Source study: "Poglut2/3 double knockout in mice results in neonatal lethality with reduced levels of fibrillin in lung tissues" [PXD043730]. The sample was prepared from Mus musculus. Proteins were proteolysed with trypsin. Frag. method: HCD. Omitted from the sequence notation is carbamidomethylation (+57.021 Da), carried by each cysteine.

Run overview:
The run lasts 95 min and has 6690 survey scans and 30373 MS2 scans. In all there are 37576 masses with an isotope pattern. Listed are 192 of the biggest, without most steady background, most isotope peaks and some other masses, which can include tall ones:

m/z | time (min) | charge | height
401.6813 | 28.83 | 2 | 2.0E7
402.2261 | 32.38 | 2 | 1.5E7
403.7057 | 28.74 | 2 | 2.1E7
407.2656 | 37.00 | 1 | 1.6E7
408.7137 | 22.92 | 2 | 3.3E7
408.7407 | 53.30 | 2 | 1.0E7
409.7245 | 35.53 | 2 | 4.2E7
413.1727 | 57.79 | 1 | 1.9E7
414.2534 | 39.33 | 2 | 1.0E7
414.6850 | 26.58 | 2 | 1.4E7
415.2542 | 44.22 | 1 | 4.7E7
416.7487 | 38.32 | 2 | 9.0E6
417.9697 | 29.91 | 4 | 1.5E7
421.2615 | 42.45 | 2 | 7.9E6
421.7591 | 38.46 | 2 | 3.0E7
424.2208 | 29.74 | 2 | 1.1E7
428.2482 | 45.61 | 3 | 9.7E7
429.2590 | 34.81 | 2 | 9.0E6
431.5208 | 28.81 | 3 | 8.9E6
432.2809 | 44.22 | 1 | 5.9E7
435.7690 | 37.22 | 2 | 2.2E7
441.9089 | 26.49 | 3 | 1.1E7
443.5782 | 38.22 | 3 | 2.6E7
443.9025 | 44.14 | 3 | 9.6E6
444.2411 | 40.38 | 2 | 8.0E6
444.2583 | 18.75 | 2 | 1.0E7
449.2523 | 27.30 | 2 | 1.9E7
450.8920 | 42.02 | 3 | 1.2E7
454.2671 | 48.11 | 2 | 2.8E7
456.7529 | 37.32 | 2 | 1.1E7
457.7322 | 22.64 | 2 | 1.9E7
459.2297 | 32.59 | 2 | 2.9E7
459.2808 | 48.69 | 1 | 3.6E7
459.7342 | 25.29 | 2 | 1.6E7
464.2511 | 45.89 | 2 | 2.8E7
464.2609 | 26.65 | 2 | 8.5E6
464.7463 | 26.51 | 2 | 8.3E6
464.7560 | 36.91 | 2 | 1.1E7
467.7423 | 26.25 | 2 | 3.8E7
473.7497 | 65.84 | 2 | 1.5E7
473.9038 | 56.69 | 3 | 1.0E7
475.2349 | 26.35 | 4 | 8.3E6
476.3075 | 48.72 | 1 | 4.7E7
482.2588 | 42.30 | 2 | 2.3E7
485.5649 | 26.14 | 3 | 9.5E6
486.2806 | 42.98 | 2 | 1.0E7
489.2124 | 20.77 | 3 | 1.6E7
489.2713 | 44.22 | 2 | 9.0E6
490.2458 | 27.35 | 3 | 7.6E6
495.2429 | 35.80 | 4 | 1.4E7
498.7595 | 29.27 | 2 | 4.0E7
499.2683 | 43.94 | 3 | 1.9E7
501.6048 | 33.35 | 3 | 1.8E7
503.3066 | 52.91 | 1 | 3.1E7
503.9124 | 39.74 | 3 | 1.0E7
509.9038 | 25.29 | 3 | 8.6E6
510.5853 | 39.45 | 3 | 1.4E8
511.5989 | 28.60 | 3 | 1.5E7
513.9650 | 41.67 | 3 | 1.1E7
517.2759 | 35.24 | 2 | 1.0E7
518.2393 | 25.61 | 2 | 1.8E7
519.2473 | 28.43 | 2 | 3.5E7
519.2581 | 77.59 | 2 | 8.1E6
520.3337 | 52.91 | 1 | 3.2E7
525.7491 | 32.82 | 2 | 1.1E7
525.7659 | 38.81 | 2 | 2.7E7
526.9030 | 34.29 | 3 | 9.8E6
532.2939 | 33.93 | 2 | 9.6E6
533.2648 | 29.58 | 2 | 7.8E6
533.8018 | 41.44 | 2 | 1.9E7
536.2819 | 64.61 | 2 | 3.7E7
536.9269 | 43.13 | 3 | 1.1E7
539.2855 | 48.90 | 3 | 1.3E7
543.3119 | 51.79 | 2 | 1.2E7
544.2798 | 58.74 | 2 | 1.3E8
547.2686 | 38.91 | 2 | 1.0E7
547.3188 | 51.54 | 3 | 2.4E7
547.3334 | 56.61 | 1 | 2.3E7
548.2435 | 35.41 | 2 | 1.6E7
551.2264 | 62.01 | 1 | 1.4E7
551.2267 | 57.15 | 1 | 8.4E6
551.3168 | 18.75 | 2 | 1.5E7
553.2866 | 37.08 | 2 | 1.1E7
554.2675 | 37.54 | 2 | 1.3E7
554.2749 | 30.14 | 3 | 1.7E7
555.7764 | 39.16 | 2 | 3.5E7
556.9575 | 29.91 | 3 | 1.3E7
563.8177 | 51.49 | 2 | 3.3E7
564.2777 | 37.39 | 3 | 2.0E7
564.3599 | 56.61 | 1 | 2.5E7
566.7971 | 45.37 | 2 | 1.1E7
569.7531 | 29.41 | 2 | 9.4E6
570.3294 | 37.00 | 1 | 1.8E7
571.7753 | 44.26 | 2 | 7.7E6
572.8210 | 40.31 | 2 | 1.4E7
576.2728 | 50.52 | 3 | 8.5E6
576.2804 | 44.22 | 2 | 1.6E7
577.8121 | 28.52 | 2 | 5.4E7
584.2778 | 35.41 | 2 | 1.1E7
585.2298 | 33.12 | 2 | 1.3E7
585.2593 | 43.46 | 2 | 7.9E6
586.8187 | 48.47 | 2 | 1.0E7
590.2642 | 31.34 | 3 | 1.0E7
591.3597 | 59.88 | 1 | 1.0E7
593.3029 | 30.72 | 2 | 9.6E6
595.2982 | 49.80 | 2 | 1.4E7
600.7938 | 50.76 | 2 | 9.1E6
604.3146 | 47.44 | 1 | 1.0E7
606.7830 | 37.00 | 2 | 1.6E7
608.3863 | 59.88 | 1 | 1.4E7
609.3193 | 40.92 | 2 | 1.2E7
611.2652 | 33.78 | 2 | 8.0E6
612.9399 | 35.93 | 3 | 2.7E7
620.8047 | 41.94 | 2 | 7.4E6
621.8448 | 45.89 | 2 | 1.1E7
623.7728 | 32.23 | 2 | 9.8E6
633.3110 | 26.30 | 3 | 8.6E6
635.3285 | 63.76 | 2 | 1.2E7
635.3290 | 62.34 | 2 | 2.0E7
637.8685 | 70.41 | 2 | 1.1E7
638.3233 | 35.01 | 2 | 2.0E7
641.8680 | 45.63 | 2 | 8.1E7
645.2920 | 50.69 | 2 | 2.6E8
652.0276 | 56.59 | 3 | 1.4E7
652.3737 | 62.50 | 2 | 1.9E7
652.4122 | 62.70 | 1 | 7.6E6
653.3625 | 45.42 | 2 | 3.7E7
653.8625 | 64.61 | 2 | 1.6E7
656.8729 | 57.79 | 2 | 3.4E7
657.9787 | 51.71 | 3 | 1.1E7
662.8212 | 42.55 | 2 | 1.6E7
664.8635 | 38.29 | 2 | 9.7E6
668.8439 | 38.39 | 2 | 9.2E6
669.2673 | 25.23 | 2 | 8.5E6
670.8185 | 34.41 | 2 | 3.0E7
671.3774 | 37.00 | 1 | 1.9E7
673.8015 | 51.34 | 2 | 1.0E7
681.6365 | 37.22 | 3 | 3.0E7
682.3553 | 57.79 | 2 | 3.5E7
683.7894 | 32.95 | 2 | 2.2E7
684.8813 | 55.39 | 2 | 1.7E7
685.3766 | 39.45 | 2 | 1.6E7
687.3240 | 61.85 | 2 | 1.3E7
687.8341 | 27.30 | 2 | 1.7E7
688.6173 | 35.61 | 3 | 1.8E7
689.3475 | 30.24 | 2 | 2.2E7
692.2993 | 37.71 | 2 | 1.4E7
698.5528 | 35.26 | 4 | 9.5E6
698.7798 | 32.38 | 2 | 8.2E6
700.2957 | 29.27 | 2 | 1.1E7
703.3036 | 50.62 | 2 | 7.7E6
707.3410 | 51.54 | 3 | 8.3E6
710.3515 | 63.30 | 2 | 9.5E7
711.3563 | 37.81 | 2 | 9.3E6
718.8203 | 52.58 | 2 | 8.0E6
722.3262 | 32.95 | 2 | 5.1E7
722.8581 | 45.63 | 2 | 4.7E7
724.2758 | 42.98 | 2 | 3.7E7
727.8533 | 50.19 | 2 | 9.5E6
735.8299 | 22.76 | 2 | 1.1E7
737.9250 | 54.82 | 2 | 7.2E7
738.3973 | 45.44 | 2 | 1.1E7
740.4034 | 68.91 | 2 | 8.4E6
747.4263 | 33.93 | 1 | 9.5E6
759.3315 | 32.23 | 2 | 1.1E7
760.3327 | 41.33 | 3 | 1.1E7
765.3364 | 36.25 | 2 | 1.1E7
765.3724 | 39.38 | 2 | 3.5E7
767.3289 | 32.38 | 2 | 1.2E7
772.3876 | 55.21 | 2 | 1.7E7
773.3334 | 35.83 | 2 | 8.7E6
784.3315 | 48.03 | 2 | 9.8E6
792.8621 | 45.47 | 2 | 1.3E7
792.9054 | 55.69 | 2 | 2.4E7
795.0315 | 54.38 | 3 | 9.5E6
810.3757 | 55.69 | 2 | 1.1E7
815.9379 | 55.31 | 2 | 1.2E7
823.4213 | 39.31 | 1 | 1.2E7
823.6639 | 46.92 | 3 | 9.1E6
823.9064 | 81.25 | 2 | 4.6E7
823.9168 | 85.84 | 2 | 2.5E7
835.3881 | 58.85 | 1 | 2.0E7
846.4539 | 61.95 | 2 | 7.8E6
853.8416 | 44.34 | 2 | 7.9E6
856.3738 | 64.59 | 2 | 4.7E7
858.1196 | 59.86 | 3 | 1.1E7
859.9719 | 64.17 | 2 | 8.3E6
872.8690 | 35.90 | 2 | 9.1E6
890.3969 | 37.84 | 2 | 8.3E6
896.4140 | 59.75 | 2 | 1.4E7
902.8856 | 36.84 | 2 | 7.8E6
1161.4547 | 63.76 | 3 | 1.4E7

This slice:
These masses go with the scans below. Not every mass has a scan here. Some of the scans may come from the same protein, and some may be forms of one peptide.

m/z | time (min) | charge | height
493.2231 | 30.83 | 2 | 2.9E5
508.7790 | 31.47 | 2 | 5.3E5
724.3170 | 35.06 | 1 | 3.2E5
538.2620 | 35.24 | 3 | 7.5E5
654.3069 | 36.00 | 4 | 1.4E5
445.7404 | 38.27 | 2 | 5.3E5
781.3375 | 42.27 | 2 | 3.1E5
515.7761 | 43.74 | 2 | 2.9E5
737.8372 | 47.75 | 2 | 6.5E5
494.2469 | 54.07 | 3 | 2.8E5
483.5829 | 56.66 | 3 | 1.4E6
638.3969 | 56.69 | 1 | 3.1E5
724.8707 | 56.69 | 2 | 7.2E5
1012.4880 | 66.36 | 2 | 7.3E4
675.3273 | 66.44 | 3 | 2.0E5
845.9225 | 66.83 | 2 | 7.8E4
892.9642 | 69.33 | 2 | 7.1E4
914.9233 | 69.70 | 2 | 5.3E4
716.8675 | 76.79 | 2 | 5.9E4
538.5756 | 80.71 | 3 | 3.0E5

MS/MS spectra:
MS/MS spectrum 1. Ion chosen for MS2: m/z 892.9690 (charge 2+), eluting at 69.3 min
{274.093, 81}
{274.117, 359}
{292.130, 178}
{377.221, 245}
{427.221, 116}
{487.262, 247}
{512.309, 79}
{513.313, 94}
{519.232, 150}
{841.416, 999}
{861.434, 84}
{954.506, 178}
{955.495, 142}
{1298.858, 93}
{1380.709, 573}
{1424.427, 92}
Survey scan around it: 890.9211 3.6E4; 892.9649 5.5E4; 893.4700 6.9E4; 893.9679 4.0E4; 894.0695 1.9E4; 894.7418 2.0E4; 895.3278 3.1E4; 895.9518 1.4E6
Top candidate: FSGLPDTLLPQEPSQR 90%
Ions assigned: b3-H2O = 274.117 | b3 = 292.130 | int. LPDT = 427.221 | y4 = 487.262 | y7 = 841.416 | y8 = 954.506 | y12 = 1380.709

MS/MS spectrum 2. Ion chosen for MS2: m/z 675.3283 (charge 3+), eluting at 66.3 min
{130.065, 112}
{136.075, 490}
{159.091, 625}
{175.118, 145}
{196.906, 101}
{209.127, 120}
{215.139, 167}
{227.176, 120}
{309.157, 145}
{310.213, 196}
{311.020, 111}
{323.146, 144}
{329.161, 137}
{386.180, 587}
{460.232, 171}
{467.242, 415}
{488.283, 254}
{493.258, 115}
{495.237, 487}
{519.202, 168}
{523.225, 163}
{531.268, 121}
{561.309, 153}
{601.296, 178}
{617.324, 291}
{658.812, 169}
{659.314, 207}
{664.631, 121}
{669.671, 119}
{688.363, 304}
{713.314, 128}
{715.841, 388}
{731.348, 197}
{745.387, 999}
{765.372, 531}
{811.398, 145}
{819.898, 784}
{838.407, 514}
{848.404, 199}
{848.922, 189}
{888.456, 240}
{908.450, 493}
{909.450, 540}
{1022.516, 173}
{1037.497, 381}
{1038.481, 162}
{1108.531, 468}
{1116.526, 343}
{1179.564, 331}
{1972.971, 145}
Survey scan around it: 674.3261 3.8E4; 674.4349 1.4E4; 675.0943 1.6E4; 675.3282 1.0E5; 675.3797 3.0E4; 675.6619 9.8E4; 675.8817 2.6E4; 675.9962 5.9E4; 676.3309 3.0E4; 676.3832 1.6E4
Top candidate: AAWGKIGGDGAEYGAEALER picked at isotope +3 90%
Ions assigned: Y immonium = 136.075 | W immonium = 159.091 | y1 = 175.118 | y3²⁺ = 209.127 | b3 = 329.161 | b4 = 386.180 | y4 = 488.283 | y5 = 617.324 | y6 = 688.363 | y7 = 745.387 | y8 = 908.450 | y8 13C = 909.450 | y9 = 1037.497 | y10 = 1108.531

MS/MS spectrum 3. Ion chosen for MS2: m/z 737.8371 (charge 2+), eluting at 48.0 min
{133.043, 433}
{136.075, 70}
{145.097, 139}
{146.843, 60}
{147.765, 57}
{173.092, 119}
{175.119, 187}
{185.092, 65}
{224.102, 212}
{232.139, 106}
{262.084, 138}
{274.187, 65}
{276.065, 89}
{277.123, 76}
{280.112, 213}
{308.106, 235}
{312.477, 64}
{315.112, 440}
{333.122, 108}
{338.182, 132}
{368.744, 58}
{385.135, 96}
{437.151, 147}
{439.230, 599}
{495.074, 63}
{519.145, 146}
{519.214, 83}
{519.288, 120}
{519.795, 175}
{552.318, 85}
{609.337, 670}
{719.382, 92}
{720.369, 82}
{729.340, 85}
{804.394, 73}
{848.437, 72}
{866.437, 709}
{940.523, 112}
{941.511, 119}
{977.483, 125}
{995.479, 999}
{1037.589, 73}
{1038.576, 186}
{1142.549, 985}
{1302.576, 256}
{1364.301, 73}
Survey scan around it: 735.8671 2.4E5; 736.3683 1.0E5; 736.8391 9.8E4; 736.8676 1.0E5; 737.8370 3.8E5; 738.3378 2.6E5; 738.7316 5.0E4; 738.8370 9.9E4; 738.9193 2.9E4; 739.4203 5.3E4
Top candidate: ATCFEEQGITYR 99%
Ions assigned: C(cam) immonium = 133.043 | Y immonium = 136.075 | a2 = 145.097 | b2 = 173.092 | y1 = 175.119 | int. TC = 262.084 | int. CF-CO = 280.112 | int. CF = 308.106 | b3-H2O = 315.112 | b3 = 333.122 | y2 = 338.182 | int. CFE = 437.151 | y3 = 439.230 | y4 = 552.318 | y5 = 609.337 | y6-H2O = 719.382 | y6-NH3 = 720.369 | y7 = 866.437 | y8 = 995.479 | y9 = 1142.549 | y10 = 1302.576

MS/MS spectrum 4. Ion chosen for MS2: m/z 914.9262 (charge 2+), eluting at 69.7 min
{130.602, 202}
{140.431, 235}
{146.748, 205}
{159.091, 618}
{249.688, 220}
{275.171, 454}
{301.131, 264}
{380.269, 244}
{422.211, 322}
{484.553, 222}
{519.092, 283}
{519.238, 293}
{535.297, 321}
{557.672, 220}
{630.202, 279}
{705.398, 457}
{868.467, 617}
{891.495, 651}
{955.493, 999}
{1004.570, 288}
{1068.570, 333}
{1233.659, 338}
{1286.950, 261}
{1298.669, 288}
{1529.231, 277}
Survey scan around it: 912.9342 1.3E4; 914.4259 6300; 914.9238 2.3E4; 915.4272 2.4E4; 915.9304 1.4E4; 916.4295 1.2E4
Top candidate: WGGCADNLSYGLLM(+15.99)GAK 99%
Ions assigned: W immonium = 159.091 | y3 = 275.171 | b3 = 301.131 | y4 = 422.211 | y5 = 535.297 | y7 = 705.398 | y8 = 868.467 | y9-CH4SO = 891.495 | y9 = 955.493 | y10 = 1068.570 | y12-CH4SO = 1233.659

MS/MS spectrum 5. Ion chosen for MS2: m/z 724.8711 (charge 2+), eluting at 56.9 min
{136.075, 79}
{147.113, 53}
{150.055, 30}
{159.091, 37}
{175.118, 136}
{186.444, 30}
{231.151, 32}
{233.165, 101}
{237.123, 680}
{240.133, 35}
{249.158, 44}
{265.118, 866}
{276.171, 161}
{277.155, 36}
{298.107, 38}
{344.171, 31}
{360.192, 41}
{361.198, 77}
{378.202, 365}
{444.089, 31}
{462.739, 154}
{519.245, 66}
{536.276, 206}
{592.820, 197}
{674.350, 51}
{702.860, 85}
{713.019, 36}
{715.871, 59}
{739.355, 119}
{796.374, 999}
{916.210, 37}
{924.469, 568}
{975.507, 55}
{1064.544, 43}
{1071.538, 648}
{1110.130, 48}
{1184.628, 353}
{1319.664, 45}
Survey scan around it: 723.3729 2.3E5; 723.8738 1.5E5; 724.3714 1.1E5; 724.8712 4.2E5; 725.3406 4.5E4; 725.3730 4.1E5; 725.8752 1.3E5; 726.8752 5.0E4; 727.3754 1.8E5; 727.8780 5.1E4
Top candidate: TYLFKGSQYWR 99%
Ions assigned: Y immonium = 136.075 | W immonium = 159.091 | y1 = 175.118 | a2 = 237.123 | int. YL-CO = 249.158 | b2 = 265.118 | int. FK = 276.171 | int. YL = 277.155 | y2-NH3 = 344.171 | b3-H2O = 360.192 | y2 = 361.198 | b3 = 378.202 | y7²⁺ = 462.739 | y8²⁺ = 536.276 | y9²⁺ = 592.820 | y10²⁺ = 674.350 | precursor-H2O²⁺ = 715.871 | y5 = 739.355 | y6 = 796.374 | y7 = 924.469 | y8 = 1071.538 | y9 = 1184.628

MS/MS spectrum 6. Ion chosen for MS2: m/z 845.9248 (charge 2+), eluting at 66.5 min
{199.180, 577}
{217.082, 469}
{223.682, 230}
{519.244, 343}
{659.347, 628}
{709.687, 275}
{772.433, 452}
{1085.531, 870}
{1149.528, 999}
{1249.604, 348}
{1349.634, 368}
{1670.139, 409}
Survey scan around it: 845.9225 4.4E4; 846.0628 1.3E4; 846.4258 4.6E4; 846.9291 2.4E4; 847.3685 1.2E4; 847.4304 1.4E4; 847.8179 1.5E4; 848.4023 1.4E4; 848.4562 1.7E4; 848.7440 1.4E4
Top candidate: LLDTVDDM(+15.99)LANDIAR 80%
Ions assigned: a2 = 199.180 | int. DT = 217.082 | y6 = 659.347 | y7 = 772.433 | b10-H2O = 1085.531 | y10 = 1149.528 | y12 = 1349.634

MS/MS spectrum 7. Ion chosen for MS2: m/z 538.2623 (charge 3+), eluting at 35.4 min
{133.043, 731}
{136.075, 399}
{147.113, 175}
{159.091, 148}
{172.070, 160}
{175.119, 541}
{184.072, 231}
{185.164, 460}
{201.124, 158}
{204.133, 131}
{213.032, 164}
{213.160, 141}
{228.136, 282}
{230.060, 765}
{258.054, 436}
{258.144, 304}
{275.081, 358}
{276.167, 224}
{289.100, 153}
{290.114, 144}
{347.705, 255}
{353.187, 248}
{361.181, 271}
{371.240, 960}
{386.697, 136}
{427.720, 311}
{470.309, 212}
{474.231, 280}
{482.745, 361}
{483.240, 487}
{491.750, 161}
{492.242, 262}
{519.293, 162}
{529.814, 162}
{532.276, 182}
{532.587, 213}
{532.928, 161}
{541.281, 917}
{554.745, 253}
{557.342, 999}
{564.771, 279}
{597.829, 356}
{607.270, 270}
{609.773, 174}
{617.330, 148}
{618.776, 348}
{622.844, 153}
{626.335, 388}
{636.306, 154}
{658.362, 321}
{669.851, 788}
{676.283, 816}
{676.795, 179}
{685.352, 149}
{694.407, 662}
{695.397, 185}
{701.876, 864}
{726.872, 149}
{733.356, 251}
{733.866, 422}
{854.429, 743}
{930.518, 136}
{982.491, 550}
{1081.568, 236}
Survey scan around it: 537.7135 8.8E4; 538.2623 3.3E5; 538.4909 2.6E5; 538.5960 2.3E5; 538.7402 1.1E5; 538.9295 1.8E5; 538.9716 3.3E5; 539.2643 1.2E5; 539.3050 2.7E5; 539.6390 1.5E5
Top candidate: CNSGLVQCHSVPVR 99%
Ions assigned: a1 = 133.043 | y1 = 175.119 | int. LV-CO = 185.164 | int. LV = 213.160 | int. VQ = 228.136 | b2-NH3 = 258.054 | int. SGL = 258.144 | b2 = 275.081 | y6²⁺ = 347.705 | y3 = 371.240 | y7²⁺ = 427.720 | y4 = 470.309 | y8-H2O²⁺ = 482.745 | y8-NH3²⁺ = 483.240 | y8²⁺ = 491.750 | y9-H2O²⁺ = 532.276 | precursor-NH3³⁺ = 532.587 | y9²⁺ = 541.281 | y5 = 557.342 | y10²⁺ = 597.829 | y11-H2O²⁺ = 617.330 | y11²⁺ = 626.335 | y12²⁺ = 669.851 | y6 = 694.407 | y13²⁺ = 726.872 | y7 = 854.429 | y8 = 982.491 | y9 = 1081.568

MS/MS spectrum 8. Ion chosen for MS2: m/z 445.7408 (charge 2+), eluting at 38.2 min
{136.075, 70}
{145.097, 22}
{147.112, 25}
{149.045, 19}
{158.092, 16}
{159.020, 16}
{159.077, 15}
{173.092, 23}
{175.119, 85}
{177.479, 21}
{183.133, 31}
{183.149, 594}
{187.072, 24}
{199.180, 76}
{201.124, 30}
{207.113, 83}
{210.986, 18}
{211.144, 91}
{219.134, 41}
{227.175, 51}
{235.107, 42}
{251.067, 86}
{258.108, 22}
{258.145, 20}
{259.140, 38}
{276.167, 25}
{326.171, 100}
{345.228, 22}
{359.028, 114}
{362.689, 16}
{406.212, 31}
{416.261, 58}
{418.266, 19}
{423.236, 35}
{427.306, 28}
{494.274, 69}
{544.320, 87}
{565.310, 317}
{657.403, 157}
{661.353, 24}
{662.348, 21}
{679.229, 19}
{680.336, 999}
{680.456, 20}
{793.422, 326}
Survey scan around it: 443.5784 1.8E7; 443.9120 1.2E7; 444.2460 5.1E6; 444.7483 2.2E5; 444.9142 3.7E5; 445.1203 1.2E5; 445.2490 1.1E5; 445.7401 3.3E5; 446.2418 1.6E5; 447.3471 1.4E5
Top candidate: PIDAAFTR 99%
Ions assigned: y1-NH3 = 158.092 | int. DA-CO = 159.077 | y1 = 175.119 | a2 = 183.149 | int. DA = 187.072 | b2 = 211.144 | int. DAA = 258.108 | y2-NH3 = 259.140 | y2 = 276.167 | b3 = 326.171 | y3-NH3 = 406.212 | y3 = 423.236 | y4 = 494.274 | y5 = 565.310 | y6 = 680.336 | y7 = 793.422

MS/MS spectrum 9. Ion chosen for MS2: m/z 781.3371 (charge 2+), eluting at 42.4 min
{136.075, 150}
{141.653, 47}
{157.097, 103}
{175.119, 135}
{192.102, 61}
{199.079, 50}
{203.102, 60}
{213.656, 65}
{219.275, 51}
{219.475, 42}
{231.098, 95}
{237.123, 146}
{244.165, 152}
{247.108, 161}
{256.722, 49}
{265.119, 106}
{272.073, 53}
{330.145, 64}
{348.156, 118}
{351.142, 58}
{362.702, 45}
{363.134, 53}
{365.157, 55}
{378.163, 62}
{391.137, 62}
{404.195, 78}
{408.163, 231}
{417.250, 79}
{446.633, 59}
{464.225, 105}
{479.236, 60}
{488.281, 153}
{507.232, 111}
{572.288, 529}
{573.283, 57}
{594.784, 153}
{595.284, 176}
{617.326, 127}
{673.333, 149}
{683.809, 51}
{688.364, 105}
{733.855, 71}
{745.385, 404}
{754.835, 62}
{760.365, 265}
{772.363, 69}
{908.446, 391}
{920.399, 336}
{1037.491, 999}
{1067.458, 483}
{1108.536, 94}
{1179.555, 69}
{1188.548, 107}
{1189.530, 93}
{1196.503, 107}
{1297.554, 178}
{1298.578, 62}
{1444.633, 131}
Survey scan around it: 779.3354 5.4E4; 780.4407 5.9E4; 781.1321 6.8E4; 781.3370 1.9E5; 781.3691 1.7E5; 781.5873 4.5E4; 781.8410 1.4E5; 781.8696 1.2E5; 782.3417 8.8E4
Top candidate: YTTEFCSTPACPK 99%
Ions assigned: Y immonium = 136.075 | a2 = 237.123 | y2 = 244.165 | b2-H2O = 247.108 | b2 = 265.119 | b3-H2O = 348.156 | int. TEF = 378.163 | y3 = 404.195 | y5 = 572.288 | y6 = 673.333 | y7 = 760.365 | y8 = 920.399 | y9 = 1067.458 | y10 = 1196.503 | y11 = 1297.554

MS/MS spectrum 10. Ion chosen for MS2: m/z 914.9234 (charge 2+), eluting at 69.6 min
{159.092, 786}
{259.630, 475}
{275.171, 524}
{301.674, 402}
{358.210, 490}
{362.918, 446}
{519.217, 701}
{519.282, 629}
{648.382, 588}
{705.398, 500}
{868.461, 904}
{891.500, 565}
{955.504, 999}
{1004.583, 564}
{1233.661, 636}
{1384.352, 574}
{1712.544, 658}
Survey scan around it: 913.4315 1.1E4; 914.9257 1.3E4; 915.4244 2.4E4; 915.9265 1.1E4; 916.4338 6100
Same precursor as scan 4 and at about the same time. Shared peaks include that scan's y3, y7, y8 and y9.
Top candidate: WGGCADNLSYGLLM(+15.99)GAK 90%
Ions assigned: W immonium = 159.092 | y3 = 275.171 | y4-CH4SO = 358.210 | y6 = 648.382 | y7 = 705.398 | y8 = 868.461 | y9-CH4SO = 891.500 | y9 = 955.504 | y10-CH4SO = 1004.583

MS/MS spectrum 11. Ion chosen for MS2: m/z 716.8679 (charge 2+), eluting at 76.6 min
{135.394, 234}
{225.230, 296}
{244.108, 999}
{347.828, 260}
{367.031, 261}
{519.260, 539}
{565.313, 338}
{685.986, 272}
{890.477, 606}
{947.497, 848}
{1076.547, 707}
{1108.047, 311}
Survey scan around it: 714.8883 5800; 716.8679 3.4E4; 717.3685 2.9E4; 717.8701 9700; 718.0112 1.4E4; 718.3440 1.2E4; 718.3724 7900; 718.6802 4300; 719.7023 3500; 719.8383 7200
Top candidate: WGIEGPIDAAFTR 90%
Ions assigned: b2 = 244.108 | y5 = 565.313 | y8 = 890.477 | y9 = 947.497 | y10 = 1076.547

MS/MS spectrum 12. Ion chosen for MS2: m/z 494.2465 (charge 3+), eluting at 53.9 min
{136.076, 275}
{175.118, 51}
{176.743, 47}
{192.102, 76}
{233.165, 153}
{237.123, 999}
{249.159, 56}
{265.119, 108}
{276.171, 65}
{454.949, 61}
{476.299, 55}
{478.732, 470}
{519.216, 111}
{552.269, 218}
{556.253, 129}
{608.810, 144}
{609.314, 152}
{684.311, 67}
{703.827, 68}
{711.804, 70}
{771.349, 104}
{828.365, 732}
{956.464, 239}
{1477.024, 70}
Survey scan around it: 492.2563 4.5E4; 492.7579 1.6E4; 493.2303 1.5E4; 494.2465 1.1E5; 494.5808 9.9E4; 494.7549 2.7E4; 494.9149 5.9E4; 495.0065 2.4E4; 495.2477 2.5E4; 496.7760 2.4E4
Relative to scan 5, the neutral mass is about 31.99 Da heavier. Shared peaks include that scan's b2 and y1. Moved by the same mass, divided by the ion's charge: scan 5's y5 to 771.349, y6 to 828.365, y7 to 956.464, y7²⁺ to 478.732, y8²⁺ to 552.269.
Top candidate: TYLFKGSQYW(+31.99)R 90%
Ions assigned: Y immonium = 136.076 | y1 = 175.118 | a2 = 237.123 | b2 = 265.119 | int. FK = 276.171 | y7²⁺ = 478.732 | y8²⁺ = 552.269 | y3 = 556.253 | y9²⁺ = 608.810 | y9²⁺ 13C = 609.314 | y4 = 684.311 | y5 = 771.349 | y6 = 828.365 | y7 = 956.464

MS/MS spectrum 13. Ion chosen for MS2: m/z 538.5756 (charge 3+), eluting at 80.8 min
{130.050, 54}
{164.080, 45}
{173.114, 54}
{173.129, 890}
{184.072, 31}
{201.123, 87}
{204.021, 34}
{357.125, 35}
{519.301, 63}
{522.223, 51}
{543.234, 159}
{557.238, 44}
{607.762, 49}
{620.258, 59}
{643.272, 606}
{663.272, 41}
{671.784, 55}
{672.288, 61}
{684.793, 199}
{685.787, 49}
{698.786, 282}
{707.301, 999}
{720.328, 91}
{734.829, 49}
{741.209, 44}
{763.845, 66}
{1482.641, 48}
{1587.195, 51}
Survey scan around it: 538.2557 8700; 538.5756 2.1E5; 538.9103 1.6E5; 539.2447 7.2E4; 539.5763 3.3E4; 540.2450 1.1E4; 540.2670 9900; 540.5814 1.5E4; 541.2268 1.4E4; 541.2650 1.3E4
Top candidate: unidentified

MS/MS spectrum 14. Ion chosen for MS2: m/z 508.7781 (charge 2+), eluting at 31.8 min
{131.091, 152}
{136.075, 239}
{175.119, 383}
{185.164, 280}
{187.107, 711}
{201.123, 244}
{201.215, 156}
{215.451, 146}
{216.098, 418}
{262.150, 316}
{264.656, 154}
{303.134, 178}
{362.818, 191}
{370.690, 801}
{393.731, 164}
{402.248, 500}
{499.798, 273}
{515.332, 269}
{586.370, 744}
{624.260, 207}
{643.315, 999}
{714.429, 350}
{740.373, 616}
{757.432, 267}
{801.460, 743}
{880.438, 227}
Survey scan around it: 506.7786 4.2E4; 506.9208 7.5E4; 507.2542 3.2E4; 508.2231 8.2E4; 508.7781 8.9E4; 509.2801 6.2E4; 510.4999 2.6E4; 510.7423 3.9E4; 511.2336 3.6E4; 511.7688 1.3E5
Top candidate: TNSQALGLGR 99%
Ions assigned: y1 = 175.119 | b2 = 216.098 | b3 = 303.134 | y4 = 402.248 | y5 = 515.332 | y6 = 586.370 | y7 = 714.429 | y8 = 801.460

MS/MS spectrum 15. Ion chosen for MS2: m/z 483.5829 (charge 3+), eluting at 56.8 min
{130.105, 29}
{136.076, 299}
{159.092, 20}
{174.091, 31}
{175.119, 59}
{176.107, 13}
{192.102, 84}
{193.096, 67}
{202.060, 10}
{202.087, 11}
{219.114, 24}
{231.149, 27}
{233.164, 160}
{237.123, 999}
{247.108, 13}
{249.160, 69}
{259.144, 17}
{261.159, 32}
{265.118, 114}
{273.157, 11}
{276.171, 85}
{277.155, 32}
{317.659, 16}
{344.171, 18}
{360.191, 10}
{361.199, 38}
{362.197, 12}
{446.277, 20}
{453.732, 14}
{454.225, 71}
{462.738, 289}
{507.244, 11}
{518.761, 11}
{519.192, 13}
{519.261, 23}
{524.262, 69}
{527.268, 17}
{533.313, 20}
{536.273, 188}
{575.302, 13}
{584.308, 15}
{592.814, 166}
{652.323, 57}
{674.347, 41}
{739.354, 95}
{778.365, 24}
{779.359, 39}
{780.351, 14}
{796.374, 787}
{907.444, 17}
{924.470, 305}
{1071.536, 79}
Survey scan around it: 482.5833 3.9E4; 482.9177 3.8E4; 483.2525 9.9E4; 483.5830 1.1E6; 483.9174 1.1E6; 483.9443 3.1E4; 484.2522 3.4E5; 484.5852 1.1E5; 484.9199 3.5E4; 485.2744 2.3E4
The same neutral mass as scan 5, at another charge and at about the same time. Recurring here: scan 5's y5, y6, y7, y7²⁺, y8, y8²⁺, y9²⁺ and y10²⁺.
Top candidate: TYLFKGSQYWR 99%
Ions assigned: Y immonium = 136.076 | W immonium = 159.092 | y1 = 175.119 | int. LF-CO = 233.164 | a2 = 237.123 | b2-H2O = 247.108 | int. YL-CO = 249.160 | int. LF = 261.159 | b2 = 265.118 | int. KGS = 273.157 | int. FK = 276.171 | int. YL = 277.155 | y2-NH3 = 344.171 | b3-H2O = 360.191 | y2 = 361.199 | int. LFKG = 446.277 | y7-H2O²⁺ = 453.732 | y7-NH3²⁺ = 454.225 | y7²⁺ = 462.738 | y3 = 524.262 | y8-H2O²⁺ = 527.268 | y8²⁺ = 536.273 | y9²⁺ = 592.814 | y4 = 652.323 | y10²⁺ = 674.347 | y5 = 739.354 | y6-H2O = 778.365 | y6 = 796.374 | y7-NH3 = 907.444 | y7 = 924.470 | y8 = 1071.536

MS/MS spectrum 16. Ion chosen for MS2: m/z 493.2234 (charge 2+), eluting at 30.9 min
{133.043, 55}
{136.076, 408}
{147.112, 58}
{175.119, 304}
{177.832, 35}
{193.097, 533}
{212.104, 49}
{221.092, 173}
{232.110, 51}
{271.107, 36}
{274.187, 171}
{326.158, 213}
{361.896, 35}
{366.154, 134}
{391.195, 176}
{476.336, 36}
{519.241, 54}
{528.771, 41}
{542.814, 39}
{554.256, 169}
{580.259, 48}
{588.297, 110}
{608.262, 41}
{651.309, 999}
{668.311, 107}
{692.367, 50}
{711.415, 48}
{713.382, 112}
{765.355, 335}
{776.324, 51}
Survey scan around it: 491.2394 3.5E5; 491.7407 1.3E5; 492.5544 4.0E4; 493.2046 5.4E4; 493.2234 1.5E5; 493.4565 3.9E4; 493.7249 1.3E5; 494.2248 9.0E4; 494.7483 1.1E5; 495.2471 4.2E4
Top candidate: GYNPYTDR 99%
Ions assigned: Y immonium = 136.076 | y1 = 175.119 | a2 = 193.097 | int. NP = 212.104 | b2 = 221.092 | y5²⁺ = 326.158 | y3 = 391.195 | y4 = 554.256 | y5 = 651.309 | y6 = 765.355

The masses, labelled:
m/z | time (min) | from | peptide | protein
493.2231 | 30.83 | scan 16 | GYNPYTDR | Wnt11
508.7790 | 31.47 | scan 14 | TNSQALGLGR | Plat
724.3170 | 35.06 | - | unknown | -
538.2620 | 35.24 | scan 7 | CNSGLVQCHSVPVR | Plat
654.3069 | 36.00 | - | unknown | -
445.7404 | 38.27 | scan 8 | PIDAAFTR | Vtn
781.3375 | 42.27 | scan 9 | YTTEFCSTPACPK | Plat
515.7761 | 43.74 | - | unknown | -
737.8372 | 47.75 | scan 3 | ATCFEEQGITYR | Plat
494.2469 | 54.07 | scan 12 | TYLFKGSQYW(+31.99)R | Vtn
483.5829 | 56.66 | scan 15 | TYLFKGSQYWR | Vtn
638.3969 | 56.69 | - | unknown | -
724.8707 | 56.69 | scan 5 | TYLFKGSQYWR | Vtn
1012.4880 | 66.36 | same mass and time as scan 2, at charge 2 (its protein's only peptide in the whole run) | AAWGKIGGDGAEYGAEALER picked at isotope +3 | Globin domain-containing protein (Q9CWS5) (rests on one peptide)
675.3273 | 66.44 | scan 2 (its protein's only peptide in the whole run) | AAWGKIGGDGAEYGAEALER picked at isotope +3 | Globin domain-containing protein (Q9CWS5) (rests on one peptide)
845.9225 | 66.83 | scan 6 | LLDTVDDM(+15.99)LANDIAR (uncertain) | Ehd1, if the peptide is right
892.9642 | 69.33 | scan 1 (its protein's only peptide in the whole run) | FSGLPDTLLPQEPSQR | C1qtnf12 (rests on one peptide)
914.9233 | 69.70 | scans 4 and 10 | WGGCADNLSYGLLM(+15.99)GAK | Wnt11
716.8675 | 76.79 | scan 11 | WGIEGPIDAAFTR | Vtn
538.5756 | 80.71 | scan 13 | unknown | -

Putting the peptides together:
- Scans 3, 7, 9 and 14: 4 peptides of Tissue-type plasminogen activator (Plat, P11214). These scans cover residues 68-81, 122-133, 195-207 and 252-261 of its 559 residues.
- Scans 4, 10 and 16: 2 peptides of Protein Wnt-11 (Wnt11, P48615). These scans cover residues 154-170 and 317-324 of its 354 residues.
- Scans 5, 8, 11, 12 and 15: 3 peptides of Vitronectin (Vtn, P29788). These scans cover residues 199-211 and 218-228 of its 478 residues.